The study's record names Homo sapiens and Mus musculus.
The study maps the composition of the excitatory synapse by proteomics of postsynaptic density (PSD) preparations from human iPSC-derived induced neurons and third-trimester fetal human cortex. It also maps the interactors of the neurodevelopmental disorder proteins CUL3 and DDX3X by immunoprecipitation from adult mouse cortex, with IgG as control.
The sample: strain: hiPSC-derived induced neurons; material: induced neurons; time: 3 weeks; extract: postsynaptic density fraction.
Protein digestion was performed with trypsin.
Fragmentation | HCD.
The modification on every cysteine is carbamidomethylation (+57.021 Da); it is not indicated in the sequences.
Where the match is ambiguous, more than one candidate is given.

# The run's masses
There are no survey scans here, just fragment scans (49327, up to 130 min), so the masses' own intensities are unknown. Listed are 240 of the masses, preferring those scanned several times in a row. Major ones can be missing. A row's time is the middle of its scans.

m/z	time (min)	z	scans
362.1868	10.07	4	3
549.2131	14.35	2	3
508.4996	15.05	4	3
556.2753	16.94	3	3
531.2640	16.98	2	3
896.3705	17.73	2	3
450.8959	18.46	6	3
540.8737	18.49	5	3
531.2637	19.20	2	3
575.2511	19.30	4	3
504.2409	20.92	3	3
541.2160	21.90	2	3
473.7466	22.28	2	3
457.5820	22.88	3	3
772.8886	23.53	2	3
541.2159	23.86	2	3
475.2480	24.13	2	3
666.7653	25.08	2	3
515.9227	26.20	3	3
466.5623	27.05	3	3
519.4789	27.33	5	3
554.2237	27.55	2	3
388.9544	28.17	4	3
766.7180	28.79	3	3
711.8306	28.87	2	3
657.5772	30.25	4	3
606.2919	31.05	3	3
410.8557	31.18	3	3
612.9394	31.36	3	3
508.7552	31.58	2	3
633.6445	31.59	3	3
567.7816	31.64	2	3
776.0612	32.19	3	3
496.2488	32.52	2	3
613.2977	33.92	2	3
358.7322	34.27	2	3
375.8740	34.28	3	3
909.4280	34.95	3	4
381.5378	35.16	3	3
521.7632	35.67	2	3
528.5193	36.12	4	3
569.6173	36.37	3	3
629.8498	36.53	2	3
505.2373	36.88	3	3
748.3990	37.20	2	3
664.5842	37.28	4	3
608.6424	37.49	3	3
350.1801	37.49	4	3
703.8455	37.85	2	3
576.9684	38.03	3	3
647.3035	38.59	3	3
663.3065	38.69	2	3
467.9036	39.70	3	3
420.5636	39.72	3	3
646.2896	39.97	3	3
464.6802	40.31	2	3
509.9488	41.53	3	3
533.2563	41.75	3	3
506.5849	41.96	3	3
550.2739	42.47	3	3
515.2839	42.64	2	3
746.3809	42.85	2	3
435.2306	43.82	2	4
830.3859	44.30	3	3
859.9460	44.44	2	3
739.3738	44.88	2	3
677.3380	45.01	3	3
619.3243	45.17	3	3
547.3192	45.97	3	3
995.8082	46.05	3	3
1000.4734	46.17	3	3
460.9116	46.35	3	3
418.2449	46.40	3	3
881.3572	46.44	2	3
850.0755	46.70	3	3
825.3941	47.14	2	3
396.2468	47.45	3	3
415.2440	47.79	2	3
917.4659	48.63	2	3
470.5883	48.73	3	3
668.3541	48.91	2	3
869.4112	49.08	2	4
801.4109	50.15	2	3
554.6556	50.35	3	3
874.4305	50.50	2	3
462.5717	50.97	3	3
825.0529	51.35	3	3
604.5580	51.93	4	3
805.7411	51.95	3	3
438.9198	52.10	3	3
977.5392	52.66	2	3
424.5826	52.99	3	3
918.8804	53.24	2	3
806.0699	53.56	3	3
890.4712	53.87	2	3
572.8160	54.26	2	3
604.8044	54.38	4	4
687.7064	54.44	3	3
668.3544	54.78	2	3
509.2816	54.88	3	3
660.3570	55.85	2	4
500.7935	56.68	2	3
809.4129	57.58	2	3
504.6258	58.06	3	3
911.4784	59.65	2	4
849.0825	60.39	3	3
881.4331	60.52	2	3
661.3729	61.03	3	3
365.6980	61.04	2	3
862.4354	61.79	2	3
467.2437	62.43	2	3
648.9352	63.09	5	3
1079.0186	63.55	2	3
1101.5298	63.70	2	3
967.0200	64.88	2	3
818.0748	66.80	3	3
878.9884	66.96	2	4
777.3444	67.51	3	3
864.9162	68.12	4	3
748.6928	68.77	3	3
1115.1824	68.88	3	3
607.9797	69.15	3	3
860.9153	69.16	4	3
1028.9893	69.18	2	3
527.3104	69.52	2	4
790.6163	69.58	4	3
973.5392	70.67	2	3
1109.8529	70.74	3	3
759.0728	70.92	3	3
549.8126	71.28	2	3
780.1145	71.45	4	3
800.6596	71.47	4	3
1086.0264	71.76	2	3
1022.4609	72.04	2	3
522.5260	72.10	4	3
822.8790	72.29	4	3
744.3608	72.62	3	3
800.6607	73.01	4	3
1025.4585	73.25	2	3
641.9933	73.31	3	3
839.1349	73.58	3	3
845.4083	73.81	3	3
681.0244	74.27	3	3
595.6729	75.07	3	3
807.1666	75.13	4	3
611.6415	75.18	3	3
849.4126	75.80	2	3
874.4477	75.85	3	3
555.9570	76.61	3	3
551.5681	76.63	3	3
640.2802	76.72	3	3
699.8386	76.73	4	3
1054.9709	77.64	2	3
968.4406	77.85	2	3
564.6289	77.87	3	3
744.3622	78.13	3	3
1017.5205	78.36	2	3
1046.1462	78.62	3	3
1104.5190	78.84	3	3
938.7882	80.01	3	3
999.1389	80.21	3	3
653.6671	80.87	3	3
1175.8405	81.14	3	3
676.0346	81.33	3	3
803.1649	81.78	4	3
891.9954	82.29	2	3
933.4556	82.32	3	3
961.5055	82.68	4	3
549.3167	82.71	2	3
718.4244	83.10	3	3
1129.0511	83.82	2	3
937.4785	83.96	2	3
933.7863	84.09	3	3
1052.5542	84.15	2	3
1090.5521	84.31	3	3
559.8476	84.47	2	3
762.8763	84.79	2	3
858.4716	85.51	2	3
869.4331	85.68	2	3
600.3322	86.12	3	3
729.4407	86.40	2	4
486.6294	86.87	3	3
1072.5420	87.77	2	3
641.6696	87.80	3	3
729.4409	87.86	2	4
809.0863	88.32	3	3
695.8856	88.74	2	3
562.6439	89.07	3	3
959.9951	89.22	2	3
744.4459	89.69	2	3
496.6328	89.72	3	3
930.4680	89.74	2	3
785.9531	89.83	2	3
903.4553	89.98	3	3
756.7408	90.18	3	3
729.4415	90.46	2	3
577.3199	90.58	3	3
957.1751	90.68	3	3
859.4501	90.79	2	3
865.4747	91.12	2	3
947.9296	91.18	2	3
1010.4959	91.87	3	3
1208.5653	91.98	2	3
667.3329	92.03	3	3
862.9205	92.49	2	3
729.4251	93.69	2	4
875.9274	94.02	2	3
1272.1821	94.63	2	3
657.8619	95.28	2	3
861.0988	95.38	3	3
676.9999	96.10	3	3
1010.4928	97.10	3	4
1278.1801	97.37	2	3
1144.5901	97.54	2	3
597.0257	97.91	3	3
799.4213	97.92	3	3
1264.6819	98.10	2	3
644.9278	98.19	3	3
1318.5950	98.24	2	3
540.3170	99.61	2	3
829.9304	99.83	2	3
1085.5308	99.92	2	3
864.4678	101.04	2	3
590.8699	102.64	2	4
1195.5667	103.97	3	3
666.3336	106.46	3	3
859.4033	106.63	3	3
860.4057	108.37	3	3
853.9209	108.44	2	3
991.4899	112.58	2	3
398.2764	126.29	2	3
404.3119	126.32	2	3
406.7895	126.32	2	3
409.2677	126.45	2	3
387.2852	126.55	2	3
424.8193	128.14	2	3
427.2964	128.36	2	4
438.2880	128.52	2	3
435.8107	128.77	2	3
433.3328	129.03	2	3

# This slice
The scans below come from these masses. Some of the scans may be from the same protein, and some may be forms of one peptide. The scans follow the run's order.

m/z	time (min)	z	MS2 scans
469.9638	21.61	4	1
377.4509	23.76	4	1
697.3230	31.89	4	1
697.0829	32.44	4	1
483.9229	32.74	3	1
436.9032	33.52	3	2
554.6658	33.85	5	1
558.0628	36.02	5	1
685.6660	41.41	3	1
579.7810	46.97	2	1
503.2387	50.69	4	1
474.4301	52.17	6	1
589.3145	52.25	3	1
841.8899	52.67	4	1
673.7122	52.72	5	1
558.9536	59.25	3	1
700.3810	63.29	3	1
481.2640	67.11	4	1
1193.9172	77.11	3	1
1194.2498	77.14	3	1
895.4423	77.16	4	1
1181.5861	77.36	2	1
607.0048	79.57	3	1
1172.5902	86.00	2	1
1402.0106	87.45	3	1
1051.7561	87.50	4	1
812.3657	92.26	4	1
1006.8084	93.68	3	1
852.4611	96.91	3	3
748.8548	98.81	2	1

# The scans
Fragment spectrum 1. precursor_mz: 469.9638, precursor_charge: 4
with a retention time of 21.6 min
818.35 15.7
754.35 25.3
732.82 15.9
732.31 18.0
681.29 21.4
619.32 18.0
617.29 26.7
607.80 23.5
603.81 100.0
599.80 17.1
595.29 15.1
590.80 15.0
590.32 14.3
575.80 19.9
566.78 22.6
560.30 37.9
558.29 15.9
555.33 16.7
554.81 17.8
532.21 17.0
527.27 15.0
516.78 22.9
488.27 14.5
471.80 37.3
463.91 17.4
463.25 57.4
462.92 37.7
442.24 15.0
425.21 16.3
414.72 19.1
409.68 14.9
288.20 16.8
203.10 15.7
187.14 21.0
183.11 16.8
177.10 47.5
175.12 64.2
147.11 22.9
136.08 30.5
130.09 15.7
Proposed peptide: MCKQDPSVLHTEEM(+15.99)R (probable)
Peaks accounted for: 175.12 (y1) | 409.68 (y6++) | 575.80 (y10-CH4SO++) | 607.80 (y10++) | 617.29 (y5-CH4SO) | 681.29 (y5) | 754.35 (y6-CH4SO) | 818.35 (y6)

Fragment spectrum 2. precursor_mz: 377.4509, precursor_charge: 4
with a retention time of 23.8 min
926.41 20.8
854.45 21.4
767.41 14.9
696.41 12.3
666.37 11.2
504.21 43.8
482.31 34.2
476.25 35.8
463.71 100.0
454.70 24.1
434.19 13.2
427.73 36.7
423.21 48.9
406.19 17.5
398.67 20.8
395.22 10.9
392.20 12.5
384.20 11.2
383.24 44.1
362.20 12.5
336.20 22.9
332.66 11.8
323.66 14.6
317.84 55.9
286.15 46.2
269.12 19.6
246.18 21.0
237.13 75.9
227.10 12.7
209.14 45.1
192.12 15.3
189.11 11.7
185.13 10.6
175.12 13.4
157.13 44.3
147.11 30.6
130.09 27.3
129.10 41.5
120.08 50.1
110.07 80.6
Proposed peptide: ERHPGSFDVVHVK (secure)
Peaks accounted for: 110.07 (H immonium) | 120.08 (F immonium) | 129.10 (y1-H2O) | 130.09 (y1-NH3) | 147.11 (y1) | 192.12 (y3++) | 209.14 (internal VH-CO) | 237.13 (internal VH) | 246.18 (y2) | 269.12 (b2-NH3) | 286.15 (b2) | 323.66 (b6-H2O++) | 332.66 (b6++) | 336.20 (internal VVH) | 362.20 (y10+++) | 383.24 (y3) | 395.22 (a3) | 406.19 (b7++) | 423.21 (b3) | 454.70 (b8-H2O++) | 463.71 (b8++) | 482.31 (y4) | 504.21 (internal PGSFD) | 696.41 (y6) | 926.41 (b8)

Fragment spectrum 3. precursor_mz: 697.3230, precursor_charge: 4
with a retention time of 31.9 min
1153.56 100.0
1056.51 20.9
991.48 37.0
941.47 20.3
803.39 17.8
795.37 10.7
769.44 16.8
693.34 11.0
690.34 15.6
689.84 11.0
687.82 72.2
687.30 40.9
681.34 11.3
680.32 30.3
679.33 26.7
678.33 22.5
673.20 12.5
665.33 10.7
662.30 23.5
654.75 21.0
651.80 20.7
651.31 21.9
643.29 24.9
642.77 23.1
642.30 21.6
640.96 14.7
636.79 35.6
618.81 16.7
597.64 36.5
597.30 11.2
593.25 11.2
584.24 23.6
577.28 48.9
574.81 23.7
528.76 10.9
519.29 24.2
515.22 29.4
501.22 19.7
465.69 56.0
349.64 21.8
Proposed peptide: TMHGHDHNVSSVAIM(+15.99)PN(+0.98)GDHIVSASR (probable)
Peaks accounted for: 465.69 (b8++) | 515.22 (b9++) | 519.29 (y5) | 528.76 (y10++) | 577.28 (y11++) | 593.25 (b11-H2O++) | 642.77 (b12-H2O++) | 687.30 (b13++) | 769.44 (y7) | 941.47 (y9) | 1056.51 (y10) | 1153.56 (y11)

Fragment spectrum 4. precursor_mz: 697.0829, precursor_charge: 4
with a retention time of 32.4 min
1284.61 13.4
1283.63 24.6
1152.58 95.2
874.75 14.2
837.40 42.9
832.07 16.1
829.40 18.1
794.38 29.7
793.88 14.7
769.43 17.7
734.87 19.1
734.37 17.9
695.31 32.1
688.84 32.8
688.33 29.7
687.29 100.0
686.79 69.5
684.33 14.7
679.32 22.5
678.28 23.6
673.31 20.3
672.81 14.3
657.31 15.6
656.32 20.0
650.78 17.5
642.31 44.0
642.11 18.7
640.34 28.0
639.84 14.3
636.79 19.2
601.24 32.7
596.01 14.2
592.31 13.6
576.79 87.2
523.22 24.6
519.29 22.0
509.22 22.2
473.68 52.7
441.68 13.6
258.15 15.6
Against scan 3, the neutral mass is about 0.96 Da lighter. Shared peaks include that scan's y5 and y7. Moved by the same mass, divided by the ion's charge: that scan's y11 to 1152.58, y11++ to 576.79.
Proposed peptide: TM(+15.99)HGHDHNVSSVAIMPNGDHIVSASR (probable)
Peaks accounted for: 258.15 (internal SVA) | 473.68 (b8++) | 519.29 (y5) | 523.22 (b9++) | 576.79 (y11++) | 601.24 (b11-H2O++) | 642.31 (y12++) | 650.78 (b12-H2O++) | 686.79 (b13-NH3++) | 687.29 (b13-NH3++ 13C) | 695.31 (b13++) | 734.37 (y14++) | 734.87 (y14++ 13C) | 769.43 (y7) | 1152.58 (y11) | 1283.63 (y12)

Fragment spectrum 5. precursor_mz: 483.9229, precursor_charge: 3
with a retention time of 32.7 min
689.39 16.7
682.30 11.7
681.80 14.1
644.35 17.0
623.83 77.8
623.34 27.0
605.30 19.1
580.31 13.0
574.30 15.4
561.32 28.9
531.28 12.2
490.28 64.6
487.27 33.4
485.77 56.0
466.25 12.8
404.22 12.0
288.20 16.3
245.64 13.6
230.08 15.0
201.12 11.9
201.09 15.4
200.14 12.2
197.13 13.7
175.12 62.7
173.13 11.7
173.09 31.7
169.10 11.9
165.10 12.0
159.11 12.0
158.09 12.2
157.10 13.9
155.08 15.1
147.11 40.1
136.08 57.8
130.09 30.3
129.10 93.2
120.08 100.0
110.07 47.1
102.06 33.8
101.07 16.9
Proposed peptide: QIKDGVTM(+15.99)APAFR (probable)
Peaks accounted for: 101.07 (a1) | 120.08 (F immonium) | 158.09 (y1-NH3) | 175.12 (y1) | 245.64 (y4++) | 490.28 (y4) | 561.32 (y5) | 644.35 (y6-CH4SO)

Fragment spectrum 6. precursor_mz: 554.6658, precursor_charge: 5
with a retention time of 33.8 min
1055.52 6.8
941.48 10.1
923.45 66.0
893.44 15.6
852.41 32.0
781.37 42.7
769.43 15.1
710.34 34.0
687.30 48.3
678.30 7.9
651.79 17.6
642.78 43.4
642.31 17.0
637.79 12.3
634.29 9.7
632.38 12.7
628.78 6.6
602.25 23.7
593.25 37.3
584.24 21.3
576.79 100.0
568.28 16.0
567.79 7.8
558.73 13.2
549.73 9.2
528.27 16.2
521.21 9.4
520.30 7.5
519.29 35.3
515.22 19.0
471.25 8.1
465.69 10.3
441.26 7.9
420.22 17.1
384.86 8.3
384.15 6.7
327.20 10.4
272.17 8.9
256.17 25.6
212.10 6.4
Against scan 4, this peptide measures about 16.01 Da lighter. Recurring here: that scan's y5, y7, y11++ and y12++. Shifted by that mass, divided by the ion's charge: that scan's b8++ to 465.69, b9++ to 515.22, b13++ to 687.30.
Proposed peptide: TMHGHDHNVSSVAIMPNGDHIVSASR (secure)
Peaks accounted for: 212.10 (internal PN) | 384.15 (internal PNGD) | 384.86 (y11+++) | 420.22 (y4) | 465.69 (b8++) | 471.25 (y9++) | 515.22 (b9++) | 519.29 (y5) | 521.21 (internal PNGDH) | 528.27 (y10++) | 549.73 (b10-H2O++) | 558.73 (b10++) | 567.79 (y11-H2O++) | 568.28 (y11-NH3++) | 576.79 (y11++) | 593.25 (b11-H2O++) | 602.25 (b11++) | 632.38 (y6) | 634.29 (internal PNGDHI) | 642.31 (y12++) | 642.78 (b12-H2O++) | 651.79 (b12++) | 678.30 (b13-H2O++) | 687.30 (b13++) | 769.43 (y7) | 941.48 (y9) | 1055.52 (y10)
Probable second peptide in the scan: ALAAAGYDVEK/2 at m/z 554.29, with 256.17 (b3) | 327.20 (b4) | 710.34 (y6) | 781.37 (y7) | 852.41 (y8) | 923.45 (y9)

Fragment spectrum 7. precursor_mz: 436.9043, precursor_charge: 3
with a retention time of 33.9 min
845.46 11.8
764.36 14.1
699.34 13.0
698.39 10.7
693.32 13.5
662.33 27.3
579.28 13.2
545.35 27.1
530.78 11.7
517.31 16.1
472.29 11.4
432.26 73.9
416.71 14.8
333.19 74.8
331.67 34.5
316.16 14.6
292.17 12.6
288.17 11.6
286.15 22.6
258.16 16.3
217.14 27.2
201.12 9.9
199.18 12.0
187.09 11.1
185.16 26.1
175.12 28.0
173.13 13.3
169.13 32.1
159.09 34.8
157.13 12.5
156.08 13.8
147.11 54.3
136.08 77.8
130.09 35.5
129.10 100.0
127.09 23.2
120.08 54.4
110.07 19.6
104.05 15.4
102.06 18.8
Proposed peptide: YKASENAIVWK (secure)
Peaks accounted for: 102.06 (E immonium) | 129.10 (y1-H2O) | 130.09 (y1-NH3) | 136.08 (Y immonium) | 147.11 (y1) | 159.09 (W immonium) | 258.16 (internal VW-CO) | 286.15 (internal VW) | 292.17 (b2) | 316.16 (y2-NH3) | 333.19 (y2) | 432.26 (y3) | 545.35 (y4) | 579.28 (b5) | 693.32 (b6) | 764.36 (b7)

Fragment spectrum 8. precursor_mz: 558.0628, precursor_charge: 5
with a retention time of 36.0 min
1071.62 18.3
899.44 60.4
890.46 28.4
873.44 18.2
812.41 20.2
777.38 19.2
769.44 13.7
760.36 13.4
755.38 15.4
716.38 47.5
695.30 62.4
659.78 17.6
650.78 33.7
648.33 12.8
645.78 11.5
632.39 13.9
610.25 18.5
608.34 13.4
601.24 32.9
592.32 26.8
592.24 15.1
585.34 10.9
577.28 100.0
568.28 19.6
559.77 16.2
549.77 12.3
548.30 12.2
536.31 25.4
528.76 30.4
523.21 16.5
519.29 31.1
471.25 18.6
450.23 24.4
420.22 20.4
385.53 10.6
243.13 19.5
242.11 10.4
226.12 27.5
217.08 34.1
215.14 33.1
Same neutral mass as scan 3, in a different charge state, but 4 min later. A modification may sit on another residue here, which would move the fragments between the two sites. Recurring here: scan 3's y5, y7, y10++ and y11++.
Proposed peptide: TM(+15.99)HGHDHNVSSVAIMPN(+0.98)GDHIVSASR (probable)
Peaks accounted for: 420.22 (y4) | 471.25 (y9++) | 519.29 (y5) | 523.21 (b9++) | 528.76 (y10++) | 568.28 (y11-H2O++) | 577.28 (y11++) | 601.24 (b11-H2O++) | 610.25 (b11++) | 650.78 (b12-H2O++) | 659.78 (b12++) | 695.30 (b13++) | 769.44 (y7)

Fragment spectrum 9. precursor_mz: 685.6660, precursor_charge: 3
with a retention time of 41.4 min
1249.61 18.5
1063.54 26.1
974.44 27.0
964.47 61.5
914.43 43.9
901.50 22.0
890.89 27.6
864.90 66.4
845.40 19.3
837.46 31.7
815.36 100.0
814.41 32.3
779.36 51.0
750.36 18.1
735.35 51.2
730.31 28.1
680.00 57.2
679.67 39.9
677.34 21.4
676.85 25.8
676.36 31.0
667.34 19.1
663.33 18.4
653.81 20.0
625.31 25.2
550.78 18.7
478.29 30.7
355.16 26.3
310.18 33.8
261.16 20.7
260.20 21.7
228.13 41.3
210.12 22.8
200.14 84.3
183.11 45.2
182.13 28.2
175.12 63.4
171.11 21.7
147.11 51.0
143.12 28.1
Proposed peptide: QVVVCGYGEVGKGCCAALK (secure)
Peaks accounted for: 147.11 (y1) | 200.14 (a2) | 210.12 (b2-H2O) | 228.13 (b2) | 260.20 (y2) | 310.18 (b3-NH3) | 625.31 (y12++) | 667.34 (b13++) | 679.67 (parent-H2O+++) | 680.00 (parent-NH3+++) | 735.35 (y14++) | 779.36 (y7) | 815.36 (y15++) | 845.40 (b8-H2O) | 864.90 (y16++) | 914.43 (y17++) | 964.47 (y9) | 974.44 (b9-H2O) | 1063.54 (y10) | 1249.61 (y12)

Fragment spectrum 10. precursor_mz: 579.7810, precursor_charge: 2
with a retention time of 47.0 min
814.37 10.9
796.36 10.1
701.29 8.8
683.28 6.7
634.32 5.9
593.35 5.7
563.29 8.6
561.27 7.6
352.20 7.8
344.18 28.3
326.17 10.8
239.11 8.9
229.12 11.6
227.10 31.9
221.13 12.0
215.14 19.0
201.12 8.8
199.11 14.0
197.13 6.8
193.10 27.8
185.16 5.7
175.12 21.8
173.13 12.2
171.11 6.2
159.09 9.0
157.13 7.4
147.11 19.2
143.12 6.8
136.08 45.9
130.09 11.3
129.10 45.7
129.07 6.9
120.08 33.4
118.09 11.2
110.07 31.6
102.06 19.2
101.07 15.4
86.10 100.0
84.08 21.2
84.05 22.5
Proposed peptide: not identified

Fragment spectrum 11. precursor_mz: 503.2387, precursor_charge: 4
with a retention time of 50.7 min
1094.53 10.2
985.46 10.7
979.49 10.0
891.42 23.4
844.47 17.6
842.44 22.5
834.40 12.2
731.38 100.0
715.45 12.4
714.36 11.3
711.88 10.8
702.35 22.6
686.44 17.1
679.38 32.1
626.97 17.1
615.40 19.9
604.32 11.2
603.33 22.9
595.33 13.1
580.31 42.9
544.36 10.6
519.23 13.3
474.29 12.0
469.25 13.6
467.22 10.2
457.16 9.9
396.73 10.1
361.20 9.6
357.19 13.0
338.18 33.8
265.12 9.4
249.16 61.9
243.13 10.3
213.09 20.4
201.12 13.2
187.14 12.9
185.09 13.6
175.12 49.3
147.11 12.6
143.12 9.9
Proposed peptide: MPDEDSKIDHYVLEYR (secure)
Peaks accounted for: 175.12 (y1) | 338.18 (y2) | 457.16 (internal PDED) | 467.22 (y3) | 580.31 (y4) | 604.32 (y9++) | 626.97 (y15+++) | 679.38 (y5) | 711.88 (y11++) | 842.44 (y6) | 891.42 (y14++) | 979.49 (y7) | 1094.53 (y8)

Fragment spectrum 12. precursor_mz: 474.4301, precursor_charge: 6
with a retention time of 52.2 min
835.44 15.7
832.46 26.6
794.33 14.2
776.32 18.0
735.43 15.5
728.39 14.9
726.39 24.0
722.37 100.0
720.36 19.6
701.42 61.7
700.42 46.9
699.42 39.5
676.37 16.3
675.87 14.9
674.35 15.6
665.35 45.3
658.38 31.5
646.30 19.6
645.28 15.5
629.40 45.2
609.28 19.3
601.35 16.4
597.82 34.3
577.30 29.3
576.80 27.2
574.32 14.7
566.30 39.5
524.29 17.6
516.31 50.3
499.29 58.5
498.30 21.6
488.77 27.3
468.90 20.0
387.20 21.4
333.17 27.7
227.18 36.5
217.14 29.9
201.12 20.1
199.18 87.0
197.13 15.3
Proposed peptide: VAAPKHWMLDKLTGVFAPRPSTGPHK (uncertain)
Peaks accounted for: 488.77 (y9++) | 524.29 (y10++) | 597.82 (y11++) | 675.87 (y13++) | 676.37 (y13++ 13C) | 726.39 (y14++)

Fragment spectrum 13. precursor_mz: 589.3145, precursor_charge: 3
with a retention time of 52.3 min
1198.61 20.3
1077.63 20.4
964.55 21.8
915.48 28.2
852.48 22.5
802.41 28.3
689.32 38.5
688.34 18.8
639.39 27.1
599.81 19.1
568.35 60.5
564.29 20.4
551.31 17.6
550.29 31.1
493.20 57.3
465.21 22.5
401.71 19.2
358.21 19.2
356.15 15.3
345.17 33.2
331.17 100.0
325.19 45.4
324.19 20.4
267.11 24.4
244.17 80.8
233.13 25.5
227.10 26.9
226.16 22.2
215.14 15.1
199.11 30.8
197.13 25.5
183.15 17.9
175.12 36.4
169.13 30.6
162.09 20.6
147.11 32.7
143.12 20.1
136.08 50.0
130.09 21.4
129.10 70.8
Proposed peptide: AFFTSKALNM(+15.99)AIPGGPK (probable)
Peaks accounted for: 129.10 (y1-H2O) | 130.09 (y1-NH3) | 147.11 (y1) | 226.16 (y2-H2O) | 244.17 (y2) | 325.19 (internal IPGG) | 358.21 (y4) | 551.31 (y6-NH3) | 564.29 (b10++) | 568.35 (y6) | 599.81 (b11++) | 639.39 (y7) | 1198.61 (b11)

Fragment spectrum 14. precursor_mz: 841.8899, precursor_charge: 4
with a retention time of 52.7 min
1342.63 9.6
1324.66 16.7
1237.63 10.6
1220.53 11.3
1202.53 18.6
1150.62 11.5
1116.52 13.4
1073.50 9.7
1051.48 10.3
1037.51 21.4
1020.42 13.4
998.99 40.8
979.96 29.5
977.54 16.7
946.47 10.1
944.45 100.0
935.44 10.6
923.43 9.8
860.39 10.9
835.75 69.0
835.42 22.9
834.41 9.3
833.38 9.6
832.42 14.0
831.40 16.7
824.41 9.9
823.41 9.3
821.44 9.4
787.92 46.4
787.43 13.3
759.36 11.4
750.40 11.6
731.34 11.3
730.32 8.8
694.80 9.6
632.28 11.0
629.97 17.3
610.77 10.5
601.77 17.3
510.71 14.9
Proposed peptide: EHEHVVECISWAPESSYSSISEATGSETKK (probable)
Peaks accounted for: 510.71 (b8++) | 601.77 (b10-H2O++) | 610.77 (b10++) | 629.97 (y18+++) | 632.28 (b5) | 694.80 (b11-H2O++) | 730.32 (b12-H2O++) | 750.40 (y7) | 821.44 (y8) | 831.40 (y16++) | 860.39 (b7) | 935.44 (y18-H2O++) | 944.45 (y18++) | 979.96 (y19++) | 1020.42 (b8) | 1037.51 (y10) | 1116.52 (y21++) | 1202.53 (b10-H2O) | 1220.53 (b10) | 1237.63 (y12) | 1324.66 (y13)

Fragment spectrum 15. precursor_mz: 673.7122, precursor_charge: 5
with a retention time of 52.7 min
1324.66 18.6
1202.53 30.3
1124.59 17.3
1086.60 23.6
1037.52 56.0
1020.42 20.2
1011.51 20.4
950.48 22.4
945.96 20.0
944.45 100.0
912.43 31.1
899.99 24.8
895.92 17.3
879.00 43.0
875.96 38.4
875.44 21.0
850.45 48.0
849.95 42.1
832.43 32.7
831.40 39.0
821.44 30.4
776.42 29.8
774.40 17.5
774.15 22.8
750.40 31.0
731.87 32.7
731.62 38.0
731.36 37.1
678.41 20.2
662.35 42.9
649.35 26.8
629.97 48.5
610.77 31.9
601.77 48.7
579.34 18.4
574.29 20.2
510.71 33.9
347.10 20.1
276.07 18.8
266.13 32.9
Same neutral mass as scan 14, in a different charge state and at about the same time. Recurring here: that scan's b10++, y7, y8, y10, y13, y16++, y18++ and y18+++.
Proposed peptide: EHEHVVECISWAPESSYSSISEATGSETKK (probable)
Peaks accounted for: 510.71 (b8++) | 601.77 (b10-H2O++) | 610.77 (b10++) | 629.97 (y18+++) | 649.35 (y6) | 750.40 (y7) | 821.44 (y8) | 831.40 (y16++) | 895.92 (y17++) | 944.45 (y18++) | 950.48 (y9) | 1020.42 (b8) | 1037.52 (y10) | 1202.53 (b10-H2O) | 1324.66 (y13)

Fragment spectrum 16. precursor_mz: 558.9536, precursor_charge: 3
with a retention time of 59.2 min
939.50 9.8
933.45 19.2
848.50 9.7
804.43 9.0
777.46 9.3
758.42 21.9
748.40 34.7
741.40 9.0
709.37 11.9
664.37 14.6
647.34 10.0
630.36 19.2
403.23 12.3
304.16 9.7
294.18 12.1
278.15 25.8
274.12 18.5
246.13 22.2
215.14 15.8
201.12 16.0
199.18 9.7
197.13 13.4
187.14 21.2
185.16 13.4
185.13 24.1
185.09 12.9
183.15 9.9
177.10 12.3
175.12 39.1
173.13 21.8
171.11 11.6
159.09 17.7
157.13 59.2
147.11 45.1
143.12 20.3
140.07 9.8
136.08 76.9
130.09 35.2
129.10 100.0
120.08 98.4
Proposed peptide: QTEYTLTGLKFDMK (uncertain)
Peaks accounted for: 120.08 (F immonium) | 129.10 (y1-H2O) | 130.09 (y1-NH3) | 136.08 (Y immonium) | 147.11 (y1) | 278.15 (y2) | 939.50 (y8)

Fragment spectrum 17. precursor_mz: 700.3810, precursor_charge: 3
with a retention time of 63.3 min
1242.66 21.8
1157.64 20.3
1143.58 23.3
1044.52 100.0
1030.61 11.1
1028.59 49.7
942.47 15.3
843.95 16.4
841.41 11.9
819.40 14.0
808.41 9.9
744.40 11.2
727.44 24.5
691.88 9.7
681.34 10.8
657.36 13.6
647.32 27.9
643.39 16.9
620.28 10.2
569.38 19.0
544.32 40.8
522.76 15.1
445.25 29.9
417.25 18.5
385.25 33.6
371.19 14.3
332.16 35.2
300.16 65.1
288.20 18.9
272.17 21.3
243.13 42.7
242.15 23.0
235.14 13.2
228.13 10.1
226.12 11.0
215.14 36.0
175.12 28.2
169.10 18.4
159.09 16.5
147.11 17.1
Proposed peptide: LEGIPAYIVVPQTAPDCKK (secure)
Peaks accounted for: 147.11 (y1) | 169.10 (internal PA) | 215.14 (a2) | 226.12 (internal PQ) | 243.13 (b2) | 300.16 (b3) | 332.16 (internal PAY) | 445.25 (internal IPAY) | 522.76 (y9++) | 544.32 (internal PAYIV) | 647.32 (y5) | 744.40 (b7) | 819.40 (y7) | 843.95 (y15++) | 1044.52 (y9) | 1143.58 (y10) | 1242.66 (y11)

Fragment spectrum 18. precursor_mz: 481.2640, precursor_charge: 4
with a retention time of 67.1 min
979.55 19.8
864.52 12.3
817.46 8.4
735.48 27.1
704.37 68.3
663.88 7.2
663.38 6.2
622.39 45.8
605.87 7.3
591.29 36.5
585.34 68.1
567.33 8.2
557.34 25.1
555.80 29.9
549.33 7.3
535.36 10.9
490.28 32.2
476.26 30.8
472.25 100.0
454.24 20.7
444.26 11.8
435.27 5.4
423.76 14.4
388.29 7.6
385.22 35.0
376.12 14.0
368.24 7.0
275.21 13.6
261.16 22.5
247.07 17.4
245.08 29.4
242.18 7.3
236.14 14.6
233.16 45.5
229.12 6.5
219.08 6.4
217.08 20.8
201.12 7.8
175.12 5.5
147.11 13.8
Proposed peptide: DEMVPRLVKLFDFPGR via the M+3 peak (probable)
Peaks accounted for: 175.12 (y1) | 217.08 (a2) | 245.08 (b2) | 376.12 (b3) | 476.26 (y4) | 490.28 (y8++) | 591.29 (y5)

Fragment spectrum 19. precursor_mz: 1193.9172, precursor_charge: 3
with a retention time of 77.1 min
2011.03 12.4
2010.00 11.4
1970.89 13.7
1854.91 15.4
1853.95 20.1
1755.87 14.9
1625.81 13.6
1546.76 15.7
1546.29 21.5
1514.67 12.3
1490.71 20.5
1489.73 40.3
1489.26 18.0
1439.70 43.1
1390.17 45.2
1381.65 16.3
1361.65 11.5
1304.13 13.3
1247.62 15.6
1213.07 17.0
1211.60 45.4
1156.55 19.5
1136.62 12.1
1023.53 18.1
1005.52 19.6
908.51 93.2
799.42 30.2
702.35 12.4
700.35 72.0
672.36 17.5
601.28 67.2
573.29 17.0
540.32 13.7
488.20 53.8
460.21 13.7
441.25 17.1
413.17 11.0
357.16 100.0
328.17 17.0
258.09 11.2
Proposed peptide: CPVMLVVGDNAPAEDGVVECNSKLDPTTTTFLK via the M+2 peak (probable)
Peaks accounted for: 258.09 (b2) | 328.17 (internal PVM) | 357.16 (b3) | 413.17 (internal PAED) | 441.25 (internal PVML) | 460.21 (a4) | 488.20 (b4) | 540.32 (internal PVMLV) | 573.29 (a5) | 601.28 (b5) | 672.36 (a6) | 700.35 (b6) | 799.42 (b7) | 908.51 (y8) | 1005.52 (y18++) | 1023.53 (y9) | 1136.62 (y10) | 1156.55 (b11) | 1211.60 (y22++) | 1304.13 (y24++) | 1361.65 (y25++) | 1381.65 (y26-NH3++) | 1390.17 (y26++) | 1439.70 (y27++) | 1625.81 (y14) | 1853.95 (y16)

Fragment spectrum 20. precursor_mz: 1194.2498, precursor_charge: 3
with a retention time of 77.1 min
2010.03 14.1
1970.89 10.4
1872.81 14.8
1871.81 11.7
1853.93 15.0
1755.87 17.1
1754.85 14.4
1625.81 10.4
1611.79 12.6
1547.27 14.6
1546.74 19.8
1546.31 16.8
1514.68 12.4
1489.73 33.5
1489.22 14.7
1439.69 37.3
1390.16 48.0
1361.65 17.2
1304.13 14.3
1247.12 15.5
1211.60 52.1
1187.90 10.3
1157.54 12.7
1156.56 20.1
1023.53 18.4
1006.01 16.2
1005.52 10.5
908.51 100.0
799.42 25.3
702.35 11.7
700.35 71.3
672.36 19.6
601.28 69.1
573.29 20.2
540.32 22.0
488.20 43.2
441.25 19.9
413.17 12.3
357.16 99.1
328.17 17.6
Proposed peptide: CPVMLVVGDNAPAEDGVVECNSKLDPTTTTFLK via the M+3 peak (probable)
Peaks accounted for: 328.17 (internal PVM) | 357.16 (b3) | 413.17 (internal PAED) | 441.25 (internal PVML) | 488.20 (b4) | 540.32 (internal PVMLV) | 573.29 (a5) | 601.28 (b5) | 672.36 (a6) | 700.35 (b6) | 799.42 (b7) | 908.51 (y8) | 1005.52 (y18++) | 1023.53 (y9) | 1156.56 (b11) | 1211.60 (y22++) | 1247.12 (y23++) | 1304.13 (y24++) | 1361.65 (y25++) | 1390.16 (y26++) | 1439.69 (y27++) | 1489.22 (y28++) | 1489.73 (y28++ 13C) | 1625.81 (y14) | 1754.85 (y15) | 1755.87 (y15 13C) | 1853.93 (y16) | 2010.03 (y18)

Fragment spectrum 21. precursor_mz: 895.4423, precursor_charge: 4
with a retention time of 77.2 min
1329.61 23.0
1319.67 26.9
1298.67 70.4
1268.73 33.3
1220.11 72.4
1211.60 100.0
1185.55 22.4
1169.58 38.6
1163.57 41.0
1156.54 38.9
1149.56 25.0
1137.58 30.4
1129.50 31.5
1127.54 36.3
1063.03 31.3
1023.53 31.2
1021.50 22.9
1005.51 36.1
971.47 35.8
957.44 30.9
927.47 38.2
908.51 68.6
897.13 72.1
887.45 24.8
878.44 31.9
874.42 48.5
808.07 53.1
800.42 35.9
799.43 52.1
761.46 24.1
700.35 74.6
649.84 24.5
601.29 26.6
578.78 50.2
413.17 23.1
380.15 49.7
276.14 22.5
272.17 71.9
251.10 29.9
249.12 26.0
Proposed peptide: CPVMLVVGDNAPAEDGVVECNSKLDPTTTTFLK via the M+1 peak (probable)
Peaks accounted for: 413.17 (internal PAED) | 601.29 (b5) | 700.35 (b6) | 799.43 (b7) | 808.07 (y22+++) | 908.51 (y8) | 927.47 (y16++) | 971.47 (b9) | 1005.51 (y18++) | 1023.53 (y9) | 1063.03 (y19++) | 1127.54 (y20++) | 1156.54 (b11) | 1211.60 (y22++)

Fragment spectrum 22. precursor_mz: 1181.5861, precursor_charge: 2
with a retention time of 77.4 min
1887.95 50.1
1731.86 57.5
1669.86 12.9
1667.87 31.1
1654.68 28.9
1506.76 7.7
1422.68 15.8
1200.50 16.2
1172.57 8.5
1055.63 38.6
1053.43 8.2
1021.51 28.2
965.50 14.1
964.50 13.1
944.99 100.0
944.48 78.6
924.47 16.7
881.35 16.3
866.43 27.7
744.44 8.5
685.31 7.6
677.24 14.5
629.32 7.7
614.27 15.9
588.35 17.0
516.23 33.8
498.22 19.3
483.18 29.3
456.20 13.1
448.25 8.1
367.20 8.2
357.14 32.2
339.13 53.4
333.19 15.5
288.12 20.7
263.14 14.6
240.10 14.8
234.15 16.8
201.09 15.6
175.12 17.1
Proposed peptide: DLSEALPETSM(+15.99)DPITGVGVVASR via the M+2 peak (probable)
Peaks accounted for: 175.12 (y1) | 288.12 (internal SEA) | 333.19 (y3) | 498.22 (b5-H2O) | 516.23 (b5) | 588.35 (y6) | 629.32 (b6) | 677.24 (internal PETSM(+15.99)D) | 744.44 (y8) | 866.43 (y17++) | 1055.63 (y11) | 1667.87 (y17-CH4SO) | 1731.86 (y17)

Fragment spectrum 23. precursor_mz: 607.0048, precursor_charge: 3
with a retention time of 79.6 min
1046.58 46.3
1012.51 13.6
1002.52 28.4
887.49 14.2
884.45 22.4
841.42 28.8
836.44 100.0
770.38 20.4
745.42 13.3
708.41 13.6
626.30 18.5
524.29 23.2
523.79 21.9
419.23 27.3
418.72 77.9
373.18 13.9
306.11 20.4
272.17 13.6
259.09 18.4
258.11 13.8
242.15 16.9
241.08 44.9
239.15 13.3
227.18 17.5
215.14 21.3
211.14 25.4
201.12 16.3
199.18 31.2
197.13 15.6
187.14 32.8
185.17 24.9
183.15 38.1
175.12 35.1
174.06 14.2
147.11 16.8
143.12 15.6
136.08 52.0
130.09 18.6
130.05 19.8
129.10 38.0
Proposed peptide: W(+31.99)SLALGLPLPLGEHAGR (uncertain)
Peaks accounted for: 175.12 (y1) | 242.15 (internal ALG) | 306.11 (b2) | 418.72 (y8++) | 523.79 (y10++) | 524.29 (y10++ 13C) | 626.30 (y6) | 836.44 (y8) | 1046.58 (y10)

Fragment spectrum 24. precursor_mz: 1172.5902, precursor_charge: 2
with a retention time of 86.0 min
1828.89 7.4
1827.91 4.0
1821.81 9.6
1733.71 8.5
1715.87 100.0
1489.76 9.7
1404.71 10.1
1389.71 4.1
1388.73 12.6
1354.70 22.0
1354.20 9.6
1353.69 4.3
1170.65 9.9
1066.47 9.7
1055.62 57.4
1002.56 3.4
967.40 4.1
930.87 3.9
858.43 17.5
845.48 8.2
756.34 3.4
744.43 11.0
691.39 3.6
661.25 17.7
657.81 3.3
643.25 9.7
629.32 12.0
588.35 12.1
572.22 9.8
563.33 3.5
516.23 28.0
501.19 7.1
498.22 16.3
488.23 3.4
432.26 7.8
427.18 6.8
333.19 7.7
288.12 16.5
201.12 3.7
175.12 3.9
Proposed peptide: DLSEALPETSMDPITGVGVVASR (secure)
Peaks accounted for: 175.12 (y1) | 201.12 (a2) | 288.12 (internal SEA) | 333.19 (y3) | 427.18 (b4-H2O) | 432.26 (y4) | 488.23 (a5) | 498.22 (b5-H2O) | 516.23 (b5) | 588.35 (y6) | 629.32 (b6) | 661.25 (internal PETSMD) | 744.43 (y8) | 845.48 (y9) | 858.43 (y17++) | 1055.62 (y11) | 1170.65 (y12) | 1388.73 (y14) | 1489.76 (y15) | 1715.87 (y17)

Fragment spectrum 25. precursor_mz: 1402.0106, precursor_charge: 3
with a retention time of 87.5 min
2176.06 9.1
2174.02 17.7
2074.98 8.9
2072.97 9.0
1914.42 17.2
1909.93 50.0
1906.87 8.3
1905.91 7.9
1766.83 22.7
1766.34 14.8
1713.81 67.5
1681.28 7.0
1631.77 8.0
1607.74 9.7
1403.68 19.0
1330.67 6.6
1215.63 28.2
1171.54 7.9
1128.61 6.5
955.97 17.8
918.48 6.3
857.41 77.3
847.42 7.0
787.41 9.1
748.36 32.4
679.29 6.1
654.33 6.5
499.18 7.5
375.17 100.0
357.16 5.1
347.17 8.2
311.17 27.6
Proposed peptide: M(+15.99)NIPTVGIVDTNCNPCLITYPVPGNDDSPLAVHLYCR via the M+2 peak (favoured) / M(+15.99)NIPTVGIVDTN(+0.98)CNPCLITYPVPGNDDSPLAVHLYCR via the M+1 peak (outside chance)
Peaks accounted for, taking the likeliest candidate: 311.17 (b3-CH4SO) | 347.17 (a3) | 357.16 (b3-H2O) | 375.17 (b3) | 499.18 (internal PGNDD) | 654.33 (b6-H2O) | 748.36 (y5) | 847.42 (y6) | 857.41 (y15++) | 918.48 (y7) | 1128.61 (y9) | 1215.63 (y10) | 1330.67 (y11) | 1713.81 (y15) | 1905.91 (y34-NH3++) | 1909.93 (y17) | 1914.42 (y34++) | 2072.97 (y18) | 2174.02 (y19)

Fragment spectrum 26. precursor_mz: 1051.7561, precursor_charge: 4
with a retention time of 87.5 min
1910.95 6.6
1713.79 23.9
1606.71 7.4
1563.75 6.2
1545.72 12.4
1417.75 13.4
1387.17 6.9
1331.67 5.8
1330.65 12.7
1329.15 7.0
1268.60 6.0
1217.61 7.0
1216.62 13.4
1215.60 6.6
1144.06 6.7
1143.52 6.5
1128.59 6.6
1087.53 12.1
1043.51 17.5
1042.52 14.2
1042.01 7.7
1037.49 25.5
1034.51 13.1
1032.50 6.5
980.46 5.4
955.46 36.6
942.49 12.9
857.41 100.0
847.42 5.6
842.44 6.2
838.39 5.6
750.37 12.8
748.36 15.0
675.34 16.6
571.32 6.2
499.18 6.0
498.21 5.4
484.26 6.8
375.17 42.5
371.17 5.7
Proposed peptide: M(+15.99)NIPTVGIVDTNCNPCLITYPVPGNDDSPLAVHLYCR via the M+2 peak (favoured)
Peaks accounted for: 371.17 (internal PCL) | 375.17 (b3) | 484.26 (internal PCLI) | 498.21 (y3) | 499.18 (internal PGNDD) | 748.36 (y5) | 842.44 (b8) | 847.42 (y6) | 857.41 (y15++) | 955.46 (y17++) | 1087.53 (y19++) | 1128.59 (y9) | 1144.06 (y20++) | 1329.15 (y23++) | 1330.65 (y11) | 1545.72 (b14) | 1713.79 (y15)

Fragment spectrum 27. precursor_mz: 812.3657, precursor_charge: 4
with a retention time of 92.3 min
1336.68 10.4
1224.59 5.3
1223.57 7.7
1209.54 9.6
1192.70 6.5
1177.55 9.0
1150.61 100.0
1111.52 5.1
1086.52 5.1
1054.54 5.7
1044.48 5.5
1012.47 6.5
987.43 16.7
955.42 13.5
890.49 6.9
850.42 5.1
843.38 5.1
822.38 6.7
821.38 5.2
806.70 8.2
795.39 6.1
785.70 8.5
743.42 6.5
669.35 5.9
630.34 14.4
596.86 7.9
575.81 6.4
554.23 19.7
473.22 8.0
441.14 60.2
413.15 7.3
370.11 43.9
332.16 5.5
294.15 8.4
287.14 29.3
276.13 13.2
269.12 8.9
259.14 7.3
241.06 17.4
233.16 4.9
Proposed peptide: no reliable match
Seems to contain ions of: NTAWPYFLPMLNR/2 at m/z 811.91, with 287.14 (b3) | 473.22 (b4) | 630.34 (y5) | 743.42 (y6) | 890.49 (y7) | 1150.61 (y9) | 1336.68 (y10)

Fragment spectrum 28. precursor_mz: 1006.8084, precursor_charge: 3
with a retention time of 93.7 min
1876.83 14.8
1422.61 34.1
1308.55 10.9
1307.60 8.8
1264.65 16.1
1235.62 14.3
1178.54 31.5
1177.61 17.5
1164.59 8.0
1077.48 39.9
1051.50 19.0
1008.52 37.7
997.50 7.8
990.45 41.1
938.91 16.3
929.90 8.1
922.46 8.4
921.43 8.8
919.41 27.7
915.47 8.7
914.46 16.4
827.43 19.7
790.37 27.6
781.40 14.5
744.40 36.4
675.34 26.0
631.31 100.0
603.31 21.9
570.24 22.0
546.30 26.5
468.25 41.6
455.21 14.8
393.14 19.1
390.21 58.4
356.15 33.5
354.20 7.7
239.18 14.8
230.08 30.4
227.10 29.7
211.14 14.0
Proposed peptide: (+26.02)-VLDNYLTSPLPEEVDETSAEDEGVSQR (probable)
Peaks accounted for: 211.14 (internal PL) | 227.10 (internal PE) | 230.08 (internal DN) | 239.18 (b2) | 354.20 (b3) | 356.15 (internal PEE) | 390.21 (y3) | 393.14 (internal DNY) | 455.21 (internal PEEV) | 468.25 (b4) | 546.30 (y5) | 570.24 (internal PEEVD) | 603.31 (a5) | 631.31 (b5) | 675.34 (y6) | 744.40 (b6) | 790.37 (y7) | 827.43 (b7-H2O) | 914.46 (b8-H2O) | 919.41 (y8) | 929.90 (y17-H2O++) | 938.91 (y17++) | 990.45 (y9) | 1077.48 (y10) | 1178.54 (y11) | 1422.61 (y13) | 1876.83 (y17)

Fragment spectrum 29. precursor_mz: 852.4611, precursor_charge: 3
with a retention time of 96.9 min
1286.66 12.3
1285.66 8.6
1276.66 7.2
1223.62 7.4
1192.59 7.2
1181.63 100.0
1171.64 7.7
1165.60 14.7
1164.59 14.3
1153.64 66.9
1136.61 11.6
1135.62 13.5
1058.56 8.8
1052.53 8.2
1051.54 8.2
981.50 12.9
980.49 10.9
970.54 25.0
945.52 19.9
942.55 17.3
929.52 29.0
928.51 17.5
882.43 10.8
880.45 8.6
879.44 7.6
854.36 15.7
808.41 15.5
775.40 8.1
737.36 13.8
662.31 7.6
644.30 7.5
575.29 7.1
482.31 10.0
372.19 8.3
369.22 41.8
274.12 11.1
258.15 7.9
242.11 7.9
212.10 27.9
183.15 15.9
Proposed peptide: not identified

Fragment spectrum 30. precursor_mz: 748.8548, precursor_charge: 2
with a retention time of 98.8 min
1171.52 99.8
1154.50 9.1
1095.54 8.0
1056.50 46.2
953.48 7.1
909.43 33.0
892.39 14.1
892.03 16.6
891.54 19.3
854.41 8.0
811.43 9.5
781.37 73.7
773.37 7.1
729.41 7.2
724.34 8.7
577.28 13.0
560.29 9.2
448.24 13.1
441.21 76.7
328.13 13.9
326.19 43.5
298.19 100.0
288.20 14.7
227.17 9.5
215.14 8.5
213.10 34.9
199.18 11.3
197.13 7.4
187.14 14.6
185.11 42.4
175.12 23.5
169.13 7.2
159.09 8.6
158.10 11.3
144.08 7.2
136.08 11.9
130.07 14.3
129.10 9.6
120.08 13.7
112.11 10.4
Proposed peptide: (+26.02)-LWDFQGFECIR (probable)
Peaks accounted for: 112.11 (a1) | 120.08 (F immonium) | 159.09 (W immonium) | 175.12 (y1) | 288.20 (y2) | 298.19 (a2) | 326.19 (b2) | 441.21 (b3) | 448.24 (y3) | 577.28 (y4) | 724.34 (y5) | 773.37 (b6) | 781.37 (y6) | 892.39 (y7-NH3) | 909.43 (y7) | 1056.50 (y8) | 1154.50 (y9-NH3) | 1171.52 (y9)

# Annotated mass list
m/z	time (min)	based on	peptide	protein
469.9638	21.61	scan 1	MCKQDPSVLHTEEM(+15.99)R	ST13 (or a close relative)
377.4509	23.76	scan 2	ERHPGSFDVVHVK	RPS4X (or a close relative)
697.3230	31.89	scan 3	TMHGHDHNVSSVAIM(+15.99)PN(+0.98)GDHIVSASR	PAFAH1B1
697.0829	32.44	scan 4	TM(+15.99)HGHDHNVSSVAIMPNGDHIVSASR	PAFAH1B1
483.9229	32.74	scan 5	QIKDGVTM(+15.99)APAFR	FSD1
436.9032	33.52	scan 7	YKASENAIVWK	AP2M1
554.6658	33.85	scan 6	TMHGHDHNVSSVAIMPNGDHIVSASR	PAFAH1B1
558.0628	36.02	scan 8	TM(+15.99)HGHDHNVSSVAIMPN(+0.98)GDHIVSASR	PAFAH1B1
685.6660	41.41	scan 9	QVVVCGYGEVGKGCCAALK	AHCYL1 (or a close relative)
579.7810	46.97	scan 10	not assigned	-
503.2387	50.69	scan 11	MPDEDSKIDHYVLEYR	FSD1
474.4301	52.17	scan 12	VAAPKHWMLDKLTGVFAPRPSTGPHK (uncertain)	RPS4X (or a close relative), if the peptide is right
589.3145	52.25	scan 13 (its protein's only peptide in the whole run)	AFFTSKALNM(+15.99)AIPGGPK	PRPF8 (rests on one peptide)
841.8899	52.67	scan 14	EHEHVVECISWAPESSYSSISEATGSETKK	PAFAH1B1
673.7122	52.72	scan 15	EHEHVVECISWAPESSYSSISEATGSETKK	PAFAH1B1
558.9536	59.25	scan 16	QTEYTLTGLKFDMK (uncertain)	FSD1, if the peptide is right
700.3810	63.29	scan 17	LEGIPAYIVVPQTAPDCKK	SRR
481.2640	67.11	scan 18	DEMVPRLVKLFDFPGR via the M+3 peak	RCC2
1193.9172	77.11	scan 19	CPVMLVVGDNAPAEDGVVECNSKLDPTTTTFLK via the M+2 peak	NDRG4 (or a close relative)
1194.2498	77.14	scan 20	CPVMLVVGDNAPAEDGVVECNSKLDPTTTTFLK via the M+3 peak	NDRG4 (or a close relative)
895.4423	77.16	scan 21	CPVMLVVGDNAPAEDGVVECNSKLDPTTTTFLK via the M+1 peak	NDRG4 (or a close relative)
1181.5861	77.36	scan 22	DLSEALPETSM(+15.99)DPITGVGVVASR via the M+2 peak	MVB12B
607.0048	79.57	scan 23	W(+31.99)SLALGLPLPLGEHAGR (only a guess)	EDC3, if the peptide is right
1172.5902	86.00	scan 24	DLSEALPETSMDPITGVGVVASR	MVB12B
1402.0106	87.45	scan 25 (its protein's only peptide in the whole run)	M(+15.99)NIPTVGIVDTNCNPCLITYPVPGNDDSPLAVHLYCR via the M+2 peak (uncertain)	MRPS2 (rests on one peptide)
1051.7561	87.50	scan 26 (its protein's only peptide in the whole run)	M(+15.99)NIPTVGIVDTNCNPCLITYPVPGNDDSPLAVHLYCR via the M+2 peak (uncertain)	MRPS2, if the peptide is right (rests on one peptide)
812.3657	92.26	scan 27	not assigned	-
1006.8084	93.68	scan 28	(+26.02)-VLDNYLTSPLPEEVDETSAEDEGVSQR	CLIC1
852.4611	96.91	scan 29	not assigned	-
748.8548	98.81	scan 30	(+26.02)-LWDFQGFECIR	PAFAH1B1

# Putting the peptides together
- Scans 3, 4, 6, 8, 14, 15 and 30: 3 peptides of Platelet-activating factor acetylhydrolase IB subunit beta (PAFAH1B1, P43034). These scans cover residues 176-212 and 274-303 of its 410 residues.
- Scans 5 and 11: 2 peptides of Fibronectin type III and SPRY domain-containing protein 1 (FSD1, Q9BTV5). These scans cover residues 119-131 and 188-203 of its 496 residues. Scan 16 may belong here too.